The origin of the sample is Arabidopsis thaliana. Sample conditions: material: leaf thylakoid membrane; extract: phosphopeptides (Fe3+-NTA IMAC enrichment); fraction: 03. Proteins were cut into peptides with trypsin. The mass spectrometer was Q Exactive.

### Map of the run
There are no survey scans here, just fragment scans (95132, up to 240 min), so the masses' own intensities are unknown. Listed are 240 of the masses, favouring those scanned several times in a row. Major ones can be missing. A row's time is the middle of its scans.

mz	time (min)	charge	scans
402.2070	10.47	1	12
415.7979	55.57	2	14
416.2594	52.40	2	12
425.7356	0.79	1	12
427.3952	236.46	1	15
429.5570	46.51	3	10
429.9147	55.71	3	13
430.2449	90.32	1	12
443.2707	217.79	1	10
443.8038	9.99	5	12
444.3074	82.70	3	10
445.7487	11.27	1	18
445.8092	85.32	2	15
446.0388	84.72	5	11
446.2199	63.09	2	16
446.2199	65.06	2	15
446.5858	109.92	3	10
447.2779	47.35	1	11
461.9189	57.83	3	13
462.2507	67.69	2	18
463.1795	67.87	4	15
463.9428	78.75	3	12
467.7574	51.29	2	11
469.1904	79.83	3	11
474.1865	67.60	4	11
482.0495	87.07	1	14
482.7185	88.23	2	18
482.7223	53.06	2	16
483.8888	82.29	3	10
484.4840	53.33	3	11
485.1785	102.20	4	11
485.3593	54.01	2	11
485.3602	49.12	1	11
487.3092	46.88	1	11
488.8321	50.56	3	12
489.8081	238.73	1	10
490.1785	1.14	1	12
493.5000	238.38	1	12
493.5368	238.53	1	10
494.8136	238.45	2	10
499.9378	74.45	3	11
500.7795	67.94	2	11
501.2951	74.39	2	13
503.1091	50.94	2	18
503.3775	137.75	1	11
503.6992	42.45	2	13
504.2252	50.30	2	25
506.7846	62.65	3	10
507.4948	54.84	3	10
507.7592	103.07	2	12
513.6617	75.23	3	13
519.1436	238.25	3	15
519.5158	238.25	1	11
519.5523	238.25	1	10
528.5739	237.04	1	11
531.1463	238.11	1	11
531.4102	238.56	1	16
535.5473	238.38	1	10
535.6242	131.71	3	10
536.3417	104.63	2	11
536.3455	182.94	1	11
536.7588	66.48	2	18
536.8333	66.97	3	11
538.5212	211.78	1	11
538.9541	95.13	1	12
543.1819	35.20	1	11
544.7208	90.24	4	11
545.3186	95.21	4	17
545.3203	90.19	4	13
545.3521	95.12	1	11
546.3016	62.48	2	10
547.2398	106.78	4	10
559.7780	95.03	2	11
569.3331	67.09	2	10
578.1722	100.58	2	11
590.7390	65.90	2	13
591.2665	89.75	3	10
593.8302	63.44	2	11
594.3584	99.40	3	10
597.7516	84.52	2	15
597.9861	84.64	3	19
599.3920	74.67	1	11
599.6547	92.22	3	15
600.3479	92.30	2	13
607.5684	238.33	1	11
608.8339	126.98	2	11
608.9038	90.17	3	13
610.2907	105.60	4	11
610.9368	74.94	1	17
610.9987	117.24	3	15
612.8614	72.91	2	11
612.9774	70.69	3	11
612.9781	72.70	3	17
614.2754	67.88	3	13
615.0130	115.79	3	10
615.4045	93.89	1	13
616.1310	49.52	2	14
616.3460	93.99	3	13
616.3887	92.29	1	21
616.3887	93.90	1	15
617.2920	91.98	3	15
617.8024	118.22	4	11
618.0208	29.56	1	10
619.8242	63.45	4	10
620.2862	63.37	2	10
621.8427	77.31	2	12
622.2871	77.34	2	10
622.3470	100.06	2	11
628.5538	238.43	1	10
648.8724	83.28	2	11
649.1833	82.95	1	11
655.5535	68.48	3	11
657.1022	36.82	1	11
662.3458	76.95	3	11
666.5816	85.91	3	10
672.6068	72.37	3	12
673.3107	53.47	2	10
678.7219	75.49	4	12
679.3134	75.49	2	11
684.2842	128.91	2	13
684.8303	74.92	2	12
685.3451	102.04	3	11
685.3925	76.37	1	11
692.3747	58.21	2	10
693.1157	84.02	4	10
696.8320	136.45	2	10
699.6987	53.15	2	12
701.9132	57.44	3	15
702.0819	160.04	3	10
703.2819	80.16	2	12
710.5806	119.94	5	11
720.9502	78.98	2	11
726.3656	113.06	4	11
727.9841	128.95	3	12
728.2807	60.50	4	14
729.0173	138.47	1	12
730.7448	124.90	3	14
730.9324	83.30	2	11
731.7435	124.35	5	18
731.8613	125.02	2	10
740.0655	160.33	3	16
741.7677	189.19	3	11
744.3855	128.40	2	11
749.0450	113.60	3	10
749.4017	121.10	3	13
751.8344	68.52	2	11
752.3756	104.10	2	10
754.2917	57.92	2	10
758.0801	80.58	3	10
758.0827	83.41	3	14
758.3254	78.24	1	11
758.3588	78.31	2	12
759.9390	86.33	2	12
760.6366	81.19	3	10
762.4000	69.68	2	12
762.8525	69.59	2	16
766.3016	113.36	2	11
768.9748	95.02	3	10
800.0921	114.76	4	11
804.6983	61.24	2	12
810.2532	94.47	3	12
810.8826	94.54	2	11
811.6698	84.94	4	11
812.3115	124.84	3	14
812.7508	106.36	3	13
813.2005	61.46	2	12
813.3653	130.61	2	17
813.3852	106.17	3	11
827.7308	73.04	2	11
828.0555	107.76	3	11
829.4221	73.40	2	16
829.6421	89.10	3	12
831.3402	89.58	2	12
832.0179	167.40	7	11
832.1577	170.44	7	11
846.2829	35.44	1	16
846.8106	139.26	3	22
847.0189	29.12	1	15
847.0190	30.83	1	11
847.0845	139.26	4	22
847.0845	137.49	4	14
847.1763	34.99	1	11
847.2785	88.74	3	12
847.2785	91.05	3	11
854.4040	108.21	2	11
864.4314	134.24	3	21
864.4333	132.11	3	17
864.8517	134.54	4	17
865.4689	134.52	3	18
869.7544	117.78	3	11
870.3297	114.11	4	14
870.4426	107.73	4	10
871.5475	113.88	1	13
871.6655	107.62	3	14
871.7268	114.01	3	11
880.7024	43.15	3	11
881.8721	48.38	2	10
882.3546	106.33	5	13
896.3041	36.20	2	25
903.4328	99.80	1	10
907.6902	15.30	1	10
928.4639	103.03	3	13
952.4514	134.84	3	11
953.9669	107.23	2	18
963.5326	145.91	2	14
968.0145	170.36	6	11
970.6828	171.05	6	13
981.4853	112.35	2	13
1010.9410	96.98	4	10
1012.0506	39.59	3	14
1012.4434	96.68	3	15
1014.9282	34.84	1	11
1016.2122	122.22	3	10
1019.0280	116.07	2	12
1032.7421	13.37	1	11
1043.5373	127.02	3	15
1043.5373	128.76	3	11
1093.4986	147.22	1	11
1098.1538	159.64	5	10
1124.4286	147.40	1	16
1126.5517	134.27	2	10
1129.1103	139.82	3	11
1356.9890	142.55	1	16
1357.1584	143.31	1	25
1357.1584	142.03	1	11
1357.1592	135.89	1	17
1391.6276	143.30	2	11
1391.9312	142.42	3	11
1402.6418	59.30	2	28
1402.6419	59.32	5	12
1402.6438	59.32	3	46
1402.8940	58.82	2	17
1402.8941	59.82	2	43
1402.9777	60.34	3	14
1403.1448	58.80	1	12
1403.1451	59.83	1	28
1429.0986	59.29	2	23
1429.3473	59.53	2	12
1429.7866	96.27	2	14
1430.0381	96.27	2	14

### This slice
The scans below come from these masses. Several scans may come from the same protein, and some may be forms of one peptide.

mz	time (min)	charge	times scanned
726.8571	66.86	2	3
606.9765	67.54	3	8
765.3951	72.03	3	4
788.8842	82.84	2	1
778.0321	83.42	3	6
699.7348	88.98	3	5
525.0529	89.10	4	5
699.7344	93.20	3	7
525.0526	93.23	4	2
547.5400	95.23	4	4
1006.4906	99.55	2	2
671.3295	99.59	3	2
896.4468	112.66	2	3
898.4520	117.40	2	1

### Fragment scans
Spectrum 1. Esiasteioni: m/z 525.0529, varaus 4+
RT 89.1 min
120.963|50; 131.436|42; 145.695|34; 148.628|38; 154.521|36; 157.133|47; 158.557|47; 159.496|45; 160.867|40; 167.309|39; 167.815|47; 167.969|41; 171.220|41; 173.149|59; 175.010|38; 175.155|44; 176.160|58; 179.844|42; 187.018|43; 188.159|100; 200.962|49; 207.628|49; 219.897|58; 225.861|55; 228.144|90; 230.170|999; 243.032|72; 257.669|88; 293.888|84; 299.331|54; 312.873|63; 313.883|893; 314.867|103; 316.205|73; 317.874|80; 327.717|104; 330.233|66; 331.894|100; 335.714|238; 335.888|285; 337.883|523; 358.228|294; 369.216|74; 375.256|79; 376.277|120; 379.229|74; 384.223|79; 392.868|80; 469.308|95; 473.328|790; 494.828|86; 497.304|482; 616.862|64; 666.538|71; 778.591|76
Proposed sequence: (+229.16)-QRPSS(+79.97)PFASK(+229.16)PK(+229.16) (confidence 75%) or (+229.16)-QRPS(+79.97)SPFASK(+229.16)PK(+229.16) (confidence 25%)
Fragment ions for the first candidate:
230.17: cleaved tag
257.67: b_2²⁺
330.23: a_1
358.23: b_1
376.28: y_1
384.22: b_5-H3PO4²⁺
473.33: y_2
494.83: y_5²⁺
497.30: b_2-NH3

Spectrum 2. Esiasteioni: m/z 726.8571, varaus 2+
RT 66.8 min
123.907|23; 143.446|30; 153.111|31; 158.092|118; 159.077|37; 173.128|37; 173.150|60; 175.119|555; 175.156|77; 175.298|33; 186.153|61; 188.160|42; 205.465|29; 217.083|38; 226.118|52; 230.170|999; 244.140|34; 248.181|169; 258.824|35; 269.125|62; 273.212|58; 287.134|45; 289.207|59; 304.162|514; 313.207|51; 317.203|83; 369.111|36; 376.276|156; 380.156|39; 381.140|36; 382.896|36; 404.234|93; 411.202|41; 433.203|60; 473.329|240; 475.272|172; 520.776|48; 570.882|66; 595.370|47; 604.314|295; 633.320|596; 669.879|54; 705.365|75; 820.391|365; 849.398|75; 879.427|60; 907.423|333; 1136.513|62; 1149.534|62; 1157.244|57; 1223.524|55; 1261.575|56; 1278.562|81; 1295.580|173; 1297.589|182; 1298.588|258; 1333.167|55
Proposed sequence: (+229.16)-SSAETDSIEER (confidence 99%)
Fragment ions:
158.09: y_1-NH3
159.08: int(SA)
175.12: y_1
217.08: int(TD)
230.17: cleaved tag
287.13: y_2-NH3
289.21: a_1
304.16: y_2
317.20: b_1
404.23: b_2
433.20: y_3
475.27: b_3
604.31: b_4
633.32: y_5
705.37: b_5
820.39: b_6
849.40: y_7
879.43: a_7
907.42: b_7
1136.51: y_10

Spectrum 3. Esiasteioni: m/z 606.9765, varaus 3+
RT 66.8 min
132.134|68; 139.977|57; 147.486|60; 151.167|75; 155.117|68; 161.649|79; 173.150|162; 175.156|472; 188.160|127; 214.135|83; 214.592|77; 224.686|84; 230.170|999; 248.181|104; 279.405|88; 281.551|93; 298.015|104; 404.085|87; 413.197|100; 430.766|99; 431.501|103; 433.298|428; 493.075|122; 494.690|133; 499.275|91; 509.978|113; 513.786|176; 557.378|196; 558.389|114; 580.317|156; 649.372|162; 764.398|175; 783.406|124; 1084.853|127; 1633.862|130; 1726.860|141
Proposed sequence: (+229.16)-T(+79.97)K(+229.16)GDDDSEGK(+229.16) (confidence 90%)
Fragment ions:
230.17: cleaved tag
433.30: y_2
649.37: y_4
764.40: y_5

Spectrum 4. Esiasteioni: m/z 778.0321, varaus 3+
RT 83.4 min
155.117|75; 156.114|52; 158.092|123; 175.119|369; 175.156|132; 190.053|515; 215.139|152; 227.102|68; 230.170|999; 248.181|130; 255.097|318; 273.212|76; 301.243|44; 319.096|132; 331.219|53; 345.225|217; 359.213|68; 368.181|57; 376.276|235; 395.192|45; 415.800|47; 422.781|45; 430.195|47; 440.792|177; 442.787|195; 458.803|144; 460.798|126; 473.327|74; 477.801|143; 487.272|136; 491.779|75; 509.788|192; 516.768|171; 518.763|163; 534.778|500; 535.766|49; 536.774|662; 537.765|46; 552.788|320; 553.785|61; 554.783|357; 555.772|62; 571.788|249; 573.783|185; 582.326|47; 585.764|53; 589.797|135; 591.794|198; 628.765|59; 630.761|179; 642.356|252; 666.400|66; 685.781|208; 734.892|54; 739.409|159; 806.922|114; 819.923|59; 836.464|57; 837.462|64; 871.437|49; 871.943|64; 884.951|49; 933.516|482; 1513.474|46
Proposed sequence: (+42.01)-M(+15.99)ELES(+79.97)TSNGRRPPPPAEIGR (confidence 35%) or (+42.01)-M(+15.99)ELESTS(+79.97)NGRRPPPPAEIGR (confidence 30%) or (+42.01)-M(+15.99)ELEST(+79.97)SNGRRPPPPAEIGR (confidence 25%)
Fragment ions for the first candidate:
158.09: y_1-NH3
175.12: y_1
190.05: b_1
255.10: b_2-CH4SO
319.10: b_2
345.23: y_3
368.18: b_3-CH4SO
395.19: int(PPAE)
642.36: y_6
739.41: y_7
836.46: y_8
933.52: y_9

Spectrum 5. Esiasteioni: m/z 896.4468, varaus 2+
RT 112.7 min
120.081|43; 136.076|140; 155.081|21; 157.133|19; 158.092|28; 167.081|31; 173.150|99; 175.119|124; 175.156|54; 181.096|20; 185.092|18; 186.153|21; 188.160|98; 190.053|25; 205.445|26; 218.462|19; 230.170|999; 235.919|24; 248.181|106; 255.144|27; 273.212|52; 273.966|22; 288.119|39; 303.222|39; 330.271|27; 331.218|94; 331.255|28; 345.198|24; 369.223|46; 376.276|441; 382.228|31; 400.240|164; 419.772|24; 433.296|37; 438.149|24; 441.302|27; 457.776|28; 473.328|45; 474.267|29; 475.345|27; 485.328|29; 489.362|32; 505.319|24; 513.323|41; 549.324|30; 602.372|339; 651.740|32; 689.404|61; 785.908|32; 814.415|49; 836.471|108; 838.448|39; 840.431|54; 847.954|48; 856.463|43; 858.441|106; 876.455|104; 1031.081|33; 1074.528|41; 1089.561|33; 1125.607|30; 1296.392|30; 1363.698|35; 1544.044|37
Proposed sequence: (+229.16)-TS(+79.97)LTEDFSPEK(+229.16) (confidence 90%) or (+229.16)-TSLT(+79.97)EDFSPEK(+229.16) (confidence 10%)
Fragment ions for the first candidate:
120.08: immonium F
230.17: cleaved tag
303.22: a_1
331.22: b_1
376.28: y_1
400.24: b_2-H3PO4
505.32: y_2
513.32: b_3-H3PO4
602.37: y_3
689.40: y_4
836.47: y_5
858.44: b_6-H3PO4
1363.70: y_10-H3PO4

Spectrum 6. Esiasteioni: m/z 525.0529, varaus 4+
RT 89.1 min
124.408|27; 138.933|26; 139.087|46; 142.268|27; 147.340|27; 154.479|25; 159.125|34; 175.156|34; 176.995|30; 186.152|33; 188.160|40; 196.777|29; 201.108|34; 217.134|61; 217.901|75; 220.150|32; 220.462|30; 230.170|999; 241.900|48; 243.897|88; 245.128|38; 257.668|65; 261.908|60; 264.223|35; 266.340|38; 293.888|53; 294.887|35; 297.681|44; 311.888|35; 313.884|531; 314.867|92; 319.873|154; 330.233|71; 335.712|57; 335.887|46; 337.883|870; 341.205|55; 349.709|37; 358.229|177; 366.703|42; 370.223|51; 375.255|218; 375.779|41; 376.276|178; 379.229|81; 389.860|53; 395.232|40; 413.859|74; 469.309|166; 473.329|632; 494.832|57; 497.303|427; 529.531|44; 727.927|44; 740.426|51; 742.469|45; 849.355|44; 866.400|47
Proposed sequence: (+229.16)-QRPSS(+79.97)PFASK(+229.16)PK(+229.16) (confidence 85%) or (+229.16)-QRPS(+79.97)SPFASK(+229.16)PK(+229.16) (confidence 10%)
Fragment ions for the first candidate:
230.17: cleaved tag
257.67: b_2²⁺
297.68: b_3-NH3²⁺
330.23: a_1
349.71: b_4²⁺
358.23: b_1
376.28: y_1
473.33: y_2
494.83: y_5²⁺
497.30: b_2-NH3

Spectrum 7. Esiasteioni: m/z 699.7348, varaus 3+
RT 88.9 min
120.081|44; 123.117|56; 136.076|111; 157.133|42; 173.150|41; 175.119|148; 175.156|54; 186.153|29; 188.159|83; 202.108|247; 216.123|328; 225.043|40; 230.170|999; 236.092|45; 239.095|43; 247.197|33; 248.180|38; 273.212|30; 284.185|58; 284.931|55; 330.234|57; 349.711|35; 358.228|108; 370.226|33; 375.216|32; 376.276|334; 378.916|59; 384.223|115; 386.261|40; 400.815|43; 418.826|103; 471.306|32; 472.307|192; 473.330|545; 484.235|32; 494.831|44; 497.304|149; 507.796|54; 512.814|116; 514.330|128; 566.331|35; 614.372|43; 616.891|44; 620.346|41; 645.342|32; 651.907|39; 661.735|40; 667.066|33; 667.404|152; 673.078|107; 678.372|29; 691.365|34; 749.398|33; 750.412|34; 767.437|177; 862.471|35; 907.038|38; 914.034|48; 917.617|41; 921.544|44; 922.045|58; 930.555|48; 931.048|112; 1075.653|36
Same neutral mass as scan 6, in a different charge state and at about the same time. The peaks in common include that scan's b_1, b_4²⁺, y_1, y_2 and y_5²⁺.
Proposed sequence: (+229.16)-QRPSS(+79.97)PFASK(+229.16)PK(+229.16) (confidence 95%)
Fragment ions:
120.08: immonium F
230.17: cleaved tag
330.23: a_1
349.71: b_4²⁺
358.23: b_1
376.28: y_1
384.22: b_5-H3PO4²⁺
473.33: y_2
494.83: y_5²⁺
497.30: b_2-NH3
514.33: b_2
616.89: y_7²⁺
767.44: b_5-H3PO4
917.62: y_4

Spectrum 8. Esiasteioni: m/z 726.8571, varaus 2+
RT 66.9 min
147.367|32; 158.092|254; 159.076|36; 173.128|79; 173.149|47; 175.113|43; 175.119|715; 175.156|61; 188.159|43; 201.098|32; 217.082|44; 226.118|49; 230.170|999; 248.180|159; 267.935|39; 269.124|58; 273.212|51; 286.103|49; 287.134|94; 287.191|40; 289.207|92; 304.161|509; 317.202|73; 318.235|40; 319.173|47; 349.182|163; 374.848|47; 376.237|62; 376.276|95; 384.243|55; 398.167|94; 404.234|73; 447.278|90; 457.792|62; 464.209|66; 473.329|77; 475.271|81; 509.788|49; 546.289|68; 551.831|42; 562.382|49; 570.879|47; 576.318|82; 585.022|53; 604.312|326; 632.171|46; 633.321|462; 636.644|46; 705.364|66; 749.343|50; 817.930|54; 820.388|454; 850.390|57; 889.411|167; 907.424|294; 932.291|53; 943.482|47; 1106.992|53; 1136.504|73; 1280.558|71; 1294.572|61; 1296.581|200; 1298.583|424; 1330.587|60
Same precursor as scan 2 and at about the same time. The peaks in common include scan 2's b_4, b_5, b_6, b_7, y_1, y_2, y_5 and y_10.
Proposed sequence: (+229.16)-SSAETDSIEER (confidence 99%)
Fragment ions:
158.09: y_1-NH3
159.08: int(SA)
175.12: y_1
217.08: int(TD)
230.17: cleaved tag
287.13: y_2-NH3
289.21: a_1
304.16: y_2
317.20: b_1
376.24: a_2
404.23: b_2
447.28: a_3
475.27: b_3
546.29: y_4
576.32: a_4
604.31: b_4
633.32: y_5
705.36: b_5
820.39: b_6
889.41: b_7-H2O
907.42: b_7
1136.50: y_10

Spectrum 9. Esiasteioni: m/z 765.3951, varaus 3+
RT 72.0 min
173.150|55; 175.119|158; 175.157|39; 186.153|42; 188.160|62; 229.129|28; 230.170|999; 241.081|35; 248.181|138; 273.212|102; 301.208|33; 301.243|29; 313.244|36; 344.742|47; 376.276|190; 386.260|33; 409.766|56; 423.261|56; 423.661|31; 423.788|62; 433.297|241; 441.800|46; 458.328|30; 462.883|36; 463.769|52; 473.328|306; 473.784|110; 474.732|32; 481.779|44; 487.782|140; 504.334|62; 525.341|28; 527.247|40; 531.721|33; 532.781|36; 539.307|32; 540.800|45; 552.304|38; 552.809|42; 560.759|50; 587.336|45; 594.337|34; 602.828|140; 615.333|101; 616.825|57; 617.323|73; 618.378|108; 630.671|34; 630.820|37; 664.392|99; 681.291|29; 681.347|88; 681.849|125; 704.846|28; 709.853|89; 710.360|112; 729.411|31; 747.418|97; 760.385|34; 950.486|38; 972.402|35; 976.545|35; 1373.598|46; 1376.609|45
Proposed sequence: (+229.16)-K(+229.16)EEEEEEGEENAGK(+229.16) (confidence 99%)
Fragment ions:
230.17: cleaved tag
376.28: y_1
423.26: b_3²⁺
433.30: y_2
487.78: b_4²⁺
504.33: y_3
552.30: b_5²⁺
552.81: b_5²⁺ M+1
616.83: b_6²⁺
617.32: b_6²⁺ M+1
618.38: y_4
681.35: b_7²⁺
681.85: b_7²⁺ M+1
709.85: b_8²⁺
710.36: b_8²⁺ M+1
729.41: y_5-H2O
747.42: y_5

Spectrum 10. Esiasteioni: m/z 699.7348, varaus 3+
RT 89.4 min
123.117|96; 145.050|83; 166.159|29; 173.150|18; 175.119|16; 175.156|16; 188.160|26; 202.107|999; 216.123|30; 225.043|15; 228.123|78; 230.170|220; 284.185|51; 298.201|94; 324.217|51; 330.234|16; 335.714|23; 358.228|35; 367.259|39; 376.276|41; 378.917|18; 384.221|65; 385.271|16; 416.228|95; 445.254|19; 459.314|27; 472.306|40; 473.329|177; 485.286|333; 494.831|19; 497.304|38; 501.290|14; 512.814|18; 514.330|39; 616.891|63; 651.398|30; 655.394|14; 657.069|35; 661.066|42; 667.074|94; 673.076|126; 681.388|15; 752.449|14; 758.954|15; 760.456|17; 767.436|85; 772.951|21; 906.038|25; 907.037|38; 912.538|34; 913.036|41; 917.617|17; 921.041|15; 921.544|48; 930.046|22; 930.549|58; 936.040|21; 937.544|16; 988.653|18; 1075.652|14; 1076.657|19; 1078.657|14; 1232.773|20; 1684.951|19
Same precursor as scan 7 and at about the same time. The peaks in common include that scan's b_1, b_2, y_1, y_2, y_4, y_5²⁺ and y_7²⁺.
Proposed sequence: (+229.16)-QRPSS(+79.97)PFASK(+229.16)PK(+229.16) (confidence 99%)
Fragment ions:
230.17: cleaved tag
330.23: a_1
358.23: b_1
376.28: y_1
384.22: b_5-H3PO4²⁺
459.31: y_4²⁺
473.33: y_2
494.83: y_5²⁺
497.30: b_2-NH3
514.33: b_2
616.89: y_7²⁺
651.40: y_8-H3PO4²⁺
667.07: parent-H3PO4³⁺
681.39: b_4-NH3
760.46: int(PFASK(+229.16))
767.44: b_5-H3PO4
917.62: y_4
988.65: y_5
1232.77: y_7

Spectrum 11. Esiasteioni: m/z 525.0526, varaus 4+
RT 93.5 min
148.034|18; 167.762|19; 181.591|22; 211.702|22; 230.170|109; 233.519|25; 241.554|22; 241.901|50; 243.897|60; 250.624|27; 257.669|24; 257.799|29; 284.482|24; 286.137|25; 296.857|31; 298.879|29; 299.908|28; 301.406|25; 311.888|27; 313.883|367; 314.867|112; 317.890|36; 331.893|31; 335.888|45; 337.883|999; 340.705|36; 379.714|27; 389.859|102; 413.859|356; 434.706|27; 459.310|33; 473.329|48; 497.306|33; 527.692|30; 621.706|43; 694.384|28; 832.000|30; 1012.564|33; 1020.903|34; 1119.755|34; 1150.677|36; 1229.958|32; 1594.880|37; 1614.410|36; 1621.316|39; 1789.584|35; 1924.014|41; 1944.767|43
Proposed sequence: (+229.16)-QRPS(+79.97)SPFASK(+229.16)PK(+229.16) (confidence 65%) or (+229.16)-QRPSS(+79.97)PFASK(+229.16)PK(+229.16) (confidence 25%)
Fragment ions for the first candidate:
230.17: cleaved tag
257.67: b_2²⁺
340.71: b_4-H3PO4²⁺
459.31: y_4²⁺
473.33: y_2
497.31: b_2-NH3

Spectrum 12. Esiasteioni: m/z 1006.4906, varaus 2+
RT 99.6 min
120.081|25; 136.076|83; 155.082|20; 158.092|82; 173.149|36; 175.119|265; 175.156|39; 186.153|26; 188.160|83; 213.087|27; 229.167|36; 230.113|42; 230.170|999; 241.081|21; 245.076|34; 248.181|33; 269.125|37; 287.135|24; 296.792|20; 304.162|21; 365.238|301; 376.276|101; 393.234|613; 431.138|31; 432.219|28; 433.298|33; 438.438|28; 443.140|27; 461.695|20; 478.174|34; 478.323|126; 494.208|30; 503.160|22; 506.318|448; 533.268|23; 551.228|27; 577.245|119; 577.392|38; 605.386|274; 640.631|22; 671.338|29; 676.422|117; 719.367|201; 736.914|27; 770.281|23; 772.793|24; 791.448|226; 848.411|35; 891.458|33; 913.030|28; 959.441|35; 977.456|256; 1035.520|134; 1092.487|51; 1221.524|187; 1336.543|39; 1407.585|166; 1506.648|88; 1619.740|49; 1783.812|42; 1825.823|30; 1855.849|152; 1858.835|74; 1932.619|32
Proposed sequence: (+229.16)-YLVADEDEESVTQER (confidence 99%)
Fragment ions:
136.08: immonium Y
158.09: y_1-NH3
175.12: y_1
230.11: int(TQ)
230.17: cleaved tag
245.08: int(DE)
287.14: y_2-NH3
304.16: y_2
365.24: a_1
393.23: b_1
431.14: int(ADED)
432.22: y_3
478.32: a_2
503.16: int(EDEE)
506.32: b_2
533.27: y_4
577.39: a_3
605.39: b_3
676.42: b_4
719.37: y_6
791.45: b_5
848.41: y_7
959.44: y_8-H2O
977.46: y_8
1035.52: b_7
1092.49: y_9
1221.52: y_10
1336.54: y_11
1407.59: y_12
1506.65: y_13
1619.74: y_14

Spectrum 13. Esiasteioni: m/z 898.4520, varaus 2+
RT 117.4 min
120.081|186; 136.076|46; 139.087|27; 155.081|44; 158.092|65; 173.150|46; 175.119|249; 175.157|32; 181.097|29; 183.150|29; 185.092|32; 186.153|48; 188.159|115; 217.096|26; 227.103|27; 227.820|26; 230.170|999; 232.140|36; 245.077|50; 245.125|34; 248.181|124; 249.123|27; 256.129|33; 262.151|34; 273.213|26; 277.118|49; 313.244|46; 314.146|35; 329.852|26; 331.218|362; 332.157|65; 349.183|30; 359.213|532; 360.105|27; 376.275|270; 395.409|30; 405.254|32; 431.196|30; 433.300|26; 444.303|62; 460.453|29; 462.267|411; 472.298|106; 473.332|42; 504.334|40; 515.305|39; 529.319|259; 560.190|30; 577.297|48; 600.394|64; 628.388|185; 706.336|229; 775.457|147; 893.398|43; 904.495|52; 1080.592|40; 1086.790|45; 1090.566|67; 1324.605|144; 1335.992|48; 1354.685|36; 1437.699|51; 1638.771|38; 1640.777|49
Proposed sequence: (+229.16)-EIGVFEADEDISSR (confidence 99%)
Fragment ions:
120.08: immonium F
158.09: y_1-NH3
175.12: y_1
230.17: cleaved tag
245.08: int(DE)
245.13: y_2-NH3
249.12: int(FE-CO)
262.15: y_2
277.12: int(FE)
331.22: a_1
332.16: y_3-NH3
349.18: y_3
359.21: b_1
360.11: int(DED)
444.30: a_2
462.27: y_4
472.30: b_2
529.32: b_3
577.30: y_5
600.39: a_4
628.39: b_4
706.34: y_6
775.46: b_5
904.50: b_6
1090.57: b_8
1324.61: y_12
1437.70: y_13

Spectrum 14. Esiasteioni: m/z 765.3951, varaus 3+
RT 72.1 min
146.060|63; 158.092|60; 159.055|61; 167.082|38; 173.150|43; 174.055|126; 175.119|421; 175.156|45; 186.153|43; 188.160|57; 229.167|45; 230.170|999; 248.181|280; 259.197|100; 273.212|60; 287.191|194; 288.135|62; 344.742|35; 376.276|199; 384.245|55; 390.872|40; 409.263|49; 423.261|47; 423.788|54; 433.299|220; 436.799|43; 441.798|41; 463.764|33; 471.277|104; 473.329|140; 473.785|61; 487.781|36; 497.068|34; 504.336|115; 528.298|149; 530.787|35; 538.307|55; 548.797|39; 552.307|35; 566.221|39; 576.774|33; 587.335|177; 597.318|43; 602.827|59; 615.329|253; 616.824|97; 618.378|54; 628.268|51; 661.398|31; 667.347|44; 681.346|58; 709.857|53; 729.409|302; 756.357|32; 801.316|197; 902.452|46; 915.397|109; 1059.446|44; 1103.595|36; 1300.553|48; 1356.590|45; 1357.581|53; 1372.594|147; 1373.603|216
Same precursor as scan 9 and at about the same time. The peaks in common include scan 9's b_5²⁺, b_6²⁺, b_7²⁺, b_8²⁺, y_1, y_2, y_3 and y_4.
Proposed sequence: (+229.16)-K(+229.16)EEEEEEGEENAGK(+229.16) (confidence 99%)
Fragment ions:
230.17: cleaved tag
376.28: y_1
423.26: b_3²⁺
433.30: y_2
487.78: b_4²⁺
504.34: y_3
552.31: b_5²⁺
616.82: b_6²⁺
618.38: y_4
681.35: b_7²⁺
709.86: b_8²⁺
729.41: y_5-H2O
1103.60: b_5

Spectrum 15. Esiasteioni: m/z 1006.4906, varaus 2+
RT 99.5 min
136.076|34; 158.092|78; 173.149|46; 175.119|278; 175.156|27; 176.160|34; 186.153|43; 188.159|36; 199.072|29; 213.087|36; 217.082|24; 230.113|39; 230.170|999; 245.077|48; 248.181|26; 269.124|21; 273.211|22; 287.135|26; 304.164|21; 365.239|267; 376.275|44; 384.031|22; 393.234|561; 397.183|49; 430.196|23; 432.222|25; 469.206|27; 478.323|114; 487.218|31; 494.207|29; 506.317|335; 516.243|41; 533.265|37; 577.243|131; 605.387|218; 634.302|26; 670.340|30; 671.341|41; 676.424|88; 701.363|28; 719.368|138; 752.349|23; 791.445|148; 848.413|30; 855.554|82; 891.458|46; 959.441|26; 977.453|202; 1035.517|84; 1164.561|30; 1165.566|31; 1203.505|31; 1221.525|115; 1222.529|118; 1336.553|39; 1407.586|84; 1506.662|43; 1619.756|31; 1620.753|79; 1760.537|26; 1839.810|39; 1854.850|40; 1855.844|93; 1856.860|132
The same precursor as scan 12 and at about the same time. The peaks in common include scan 12's y_6, y_7, y_8, y_10, y_11, y_12, y_13 and y_14.
Proposed sequence: (+229.16)-YLVADEDEESVTQER (confidence 99%)
Fragment ions:
136.08: immonium Y
158.09: y_1-NH3
175.12: y_1
199.07: int(ES-H2O)
217.08: int(ES)
230.11: int(TQ)
230.17: cleaved tag
245.08: int(DE)
287.14: y_2-NH3
304.16: y_2
365.24: a_1
393.23: b_1
432.22: y_3
478.32: a_2
506.32: b_2
516.24: y_4-NH3
533.27: y_4
605.39: b_3
676.42: b_4
701.36: y_6-H2O
719.37: y_6
791.45: b_5
848.41: y_7
959.44: y_8-H2O
977.45: y_8
1035.52: b_7
1164.56: b_8
1165.57: b_8 M+1
1203.51: y_10-H2O
1221.53: y_10
1222.53: y_10 M+1
1336.55: y_11
1407.59: y_12
1506.66: y_13
1619.76: y_14

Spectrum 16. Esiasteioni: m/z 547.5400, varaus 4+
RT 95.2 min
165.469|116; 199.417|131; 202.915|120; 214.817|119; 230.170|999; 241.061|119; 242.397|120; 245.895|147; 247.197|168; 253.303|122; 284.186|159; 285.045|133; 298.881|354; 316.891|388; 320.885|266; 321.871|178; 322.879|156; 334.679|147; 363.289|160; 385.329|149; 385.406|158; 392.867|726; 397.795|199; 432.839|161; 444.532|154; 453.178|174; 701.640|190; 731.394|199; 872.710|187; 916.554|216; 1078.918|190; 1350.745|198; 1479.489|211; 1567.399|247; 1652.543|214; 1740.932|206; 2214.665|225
Proposed sequence: no confident match

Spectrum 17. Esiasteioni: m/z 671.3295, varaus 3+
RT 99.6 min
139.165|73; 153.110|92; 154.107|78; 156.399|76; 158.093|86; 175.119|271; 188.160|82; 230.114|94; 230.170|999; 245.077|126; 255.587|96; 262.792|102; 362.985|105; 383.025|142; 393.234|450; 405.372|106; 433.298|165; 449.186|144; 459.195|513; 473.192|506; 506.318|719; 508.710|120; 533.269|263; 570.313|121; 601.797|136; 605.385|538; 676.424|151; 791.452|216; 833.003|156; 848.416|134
Same neutral mass as scan 12, at another charge and at about the same time. Shared peaks include scan 12's b_1, b_2, b_3, b_4, b_5, y_1, y_4 and y_7.
Proposed sequence: (+229.16)-YLVADEDEESVTQER (confidence 99%)
Fragment ions:
158.09: y_1-NH3
175.12: y_1
230.11: int(TQ)
230.17: cleaved tag
245.08: int(DE)
393.23: b_1
506.32: b_2
533.27: y_4
605.39: b_3
676.42: b_4
791.45: b_5
848.42: y_7

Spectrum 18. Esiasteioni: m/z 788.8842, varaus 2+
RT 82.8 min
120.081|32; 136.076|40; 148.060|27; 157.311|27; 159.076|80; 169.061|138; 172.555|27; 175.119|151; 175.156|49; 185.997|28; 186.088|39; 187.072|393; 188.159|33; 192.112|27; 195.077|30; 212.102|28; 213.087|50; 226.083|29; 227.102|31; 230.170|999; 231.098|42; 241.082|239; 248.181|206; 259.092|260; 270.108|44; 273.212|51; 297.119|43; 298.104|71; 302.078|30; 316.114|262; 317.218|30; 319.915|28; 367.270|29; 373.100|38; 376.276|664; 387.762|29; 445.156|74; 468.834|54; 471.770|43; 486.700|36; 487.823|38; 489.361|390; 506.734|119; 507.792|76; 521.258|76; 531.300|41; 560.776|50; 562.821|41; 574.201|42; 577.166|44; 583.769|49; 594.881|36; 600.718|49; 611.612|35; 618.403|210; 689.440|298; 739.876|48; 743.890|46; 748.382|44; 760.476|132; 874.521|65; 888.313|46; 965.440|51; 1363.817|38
Proposed sequence: (+42.01)-SGEEEENAAELK(+229.16) (confidence 99%)
Fragment ions:
159.08: a_2
169.06: b_2-H2O
186.09: int(NA)
187.07: b_2
230.17: cleaved tag
231.10: int(EE-CO)
241.08: int(EE-H2O)
259.09: int(EE)
298.10: b_3-H2O
316.11: b_3
376.28: y_1
445.16: b_4
489.36: y_2
574.20: b_5
618.40: y_3
689.44: y_4
760.48: y_5
874.52: y_6

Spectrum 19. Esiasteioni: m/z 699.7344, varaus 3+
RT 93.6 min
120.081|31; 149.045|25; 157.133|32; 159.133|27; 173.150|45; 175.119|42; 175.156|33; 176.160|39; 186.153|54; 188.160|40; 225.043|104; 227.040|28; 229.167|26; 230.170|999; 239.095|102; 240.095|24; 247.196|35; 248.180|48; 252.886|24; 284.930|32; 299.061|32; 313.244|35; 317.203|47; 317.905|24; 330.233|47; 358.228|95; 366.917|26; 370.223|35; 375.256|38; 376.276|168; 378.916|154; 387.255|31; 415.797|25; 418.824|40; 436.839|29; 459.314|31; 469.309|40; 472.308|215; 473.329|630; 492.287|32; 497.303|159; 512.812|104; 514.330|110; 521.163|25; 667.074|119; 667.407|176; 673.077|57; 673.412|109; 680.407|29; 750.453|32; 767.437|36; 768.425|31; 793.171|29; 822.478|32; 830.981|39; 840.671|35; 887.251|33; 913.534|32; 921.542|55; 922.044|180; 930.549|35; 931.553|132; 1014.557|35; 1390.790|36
The same neutral mass as scan 6, at another charge, but 4 min later. Recurring here: scan 6's b_1, y_1 and y_2.
Proposed sequence: (+229.16)-QRPSS(+79.97)PFASK(+229.16)PK(+229.16) (confidence 50%) or (+229.16)-QRPS(+79.97)SPFASK(+229.16)PK(+229.16) (confidence 45%) or (+229.16)-QRPSSPFAS(+79.97)K(+229.16)PK(+229.16) (confidence 5%)
Fragment ions for the first candidate:
120.08: immonium F
230.17: cleaved tag
330.23: a_1
358.23: b_1
376.28: y_1
415.80: y_3²⁺
459.31: y_4²⁺
473.33: y_2
497.30: b_2-NH3
514.33: b_2
667.07: parent-H3PO4³⁺
667.41: parent-H3PO4³⁺ M+1
680.41: b_4-H2O
767.44: b_5-H3PO4

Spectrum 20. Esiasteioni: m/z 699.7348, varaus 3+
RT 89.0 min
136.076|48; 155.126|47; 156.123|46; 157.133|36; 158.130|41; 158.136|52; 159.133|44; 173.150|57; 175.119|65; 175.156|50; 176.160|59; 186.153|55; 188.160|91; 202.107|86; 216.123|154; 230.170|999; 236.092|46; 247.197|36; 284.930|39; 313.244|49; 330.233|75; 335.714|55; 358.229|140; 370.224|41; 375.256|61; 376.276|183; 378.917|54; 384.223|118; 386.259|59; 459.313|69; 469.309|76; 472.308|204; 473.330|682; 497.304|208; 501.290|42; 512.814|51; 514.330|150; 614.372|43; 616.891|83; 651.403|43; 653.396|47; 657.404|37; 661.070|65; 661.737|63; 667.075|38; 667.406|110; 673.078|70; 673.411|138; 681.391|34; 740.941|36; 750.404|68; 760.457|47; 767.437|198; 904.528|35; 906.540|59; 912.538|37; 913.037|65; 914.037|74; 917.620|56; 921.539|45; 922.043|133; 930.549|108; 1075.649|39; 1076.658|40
Same precursor as scan 7 and at about the same time. The peaks in common include scan 7's b_1, b_2, y_1, y_2, y_4 and y_7²⁺.
Proposed sequence: (+229.16)-QRPSS(+79.97)PFASK(+229.16)PK(+229.16) (confidence 98%)
Fragment ions:
230.17: cleaved tag
330.23: a_1
358.23: b_1
376.28: y_1
384.22: b_5-H3PO4²⁺
459.31: y_4²⁺
473.33: y_2
497.30: b_2-NH3
514.33: b_2
616.89: y_7²⁺
651.40: y_8-H3PO4²⁺
667.08: parent-H3PO4³⁺
681.39: b_4-NH3
760.46: int(PFASK(+229.16))
767.44: b_5-H3PO4
917.62: y_4

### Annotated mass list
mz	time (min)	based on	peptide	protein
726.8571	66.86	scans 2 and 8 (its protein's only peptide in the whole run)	(+229.16)-SSAETDSIEER	AMY3 (rests on one peptide)
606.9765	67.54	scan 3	(+229.16)-T(+79.97)K(+229.16)GDDDSEGK(+229.16)	PTAC16
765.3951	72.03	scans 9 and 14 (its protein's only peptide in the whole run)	(+229.16)-K(+229.16)EEEEEEGEENAGK(+229.16)	Tudor/PWWP/MBT superfamily protein (Q9LEU5) (rests on one peptide)
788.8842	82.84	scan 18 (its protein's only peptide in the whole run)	(+42.01)-SGEEEENAAELK(+229.16)	NRPB4 (rests on one peptide)
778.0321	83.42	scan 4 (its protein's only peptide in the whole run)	(+42.01)-M(+15.99)ELES(+79.97)TSNGRRPPPPAEIGR (site uncertain)	ABCG12 (rests on one peptide)
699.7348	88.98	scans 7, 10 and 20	(+229.16)-QRPSS(+79.97)PFASK(+229.16)PK(+229.16)	PTAC16
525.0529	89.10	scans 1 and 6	(+229.16)-QRPSS(+79.97)PFASK(+229.16)PK(+229.16) (site uncertain)	PTAC16
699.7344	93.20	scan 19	(+229.16)-QRPSS(+79.97)PFASK(+229.16)PK(+229.16) (site uncertain)	PTAC16
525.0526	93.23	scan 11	(+229.16)-QRPS(+79.97)SPFASK(+229.16)PK(+229.16) (site uncertain)	PTAC16
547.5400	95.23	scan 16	no label	-
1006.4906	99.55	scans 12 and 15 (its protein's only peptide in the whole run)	(+229.16)-YLVADEDEESVTQER	Uncharacterized protein (A0A384L969) (rests on one peptide)
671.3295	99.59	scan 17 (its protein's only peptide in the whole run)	(+229.16)-YLVADEDEESVTQER	Uncharacterized protein (A0A384L969) (rests on one peptide)
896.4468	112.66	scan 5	(+229.16)-TS(+79.97)LTEDFSPEK(+229.16) (site uncertain)	PTAC16
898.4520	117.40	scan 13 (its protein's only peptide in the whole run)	(+229.16)-EIGVFEADEDISSR	ECA1 (or a close relative) (rests on one peptide)

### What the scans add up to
- Scans 1, 3, 5, 6, 7, 10, 11, 19 and 20: 3 peptides of Protein PLASTID TRANSCRIPTIONALLY ACTIVE 16, chloroplastic (PTAC16, Q9STF2). These scans cover residues 41-50, 261-271 and 470-481 of its 510 residues.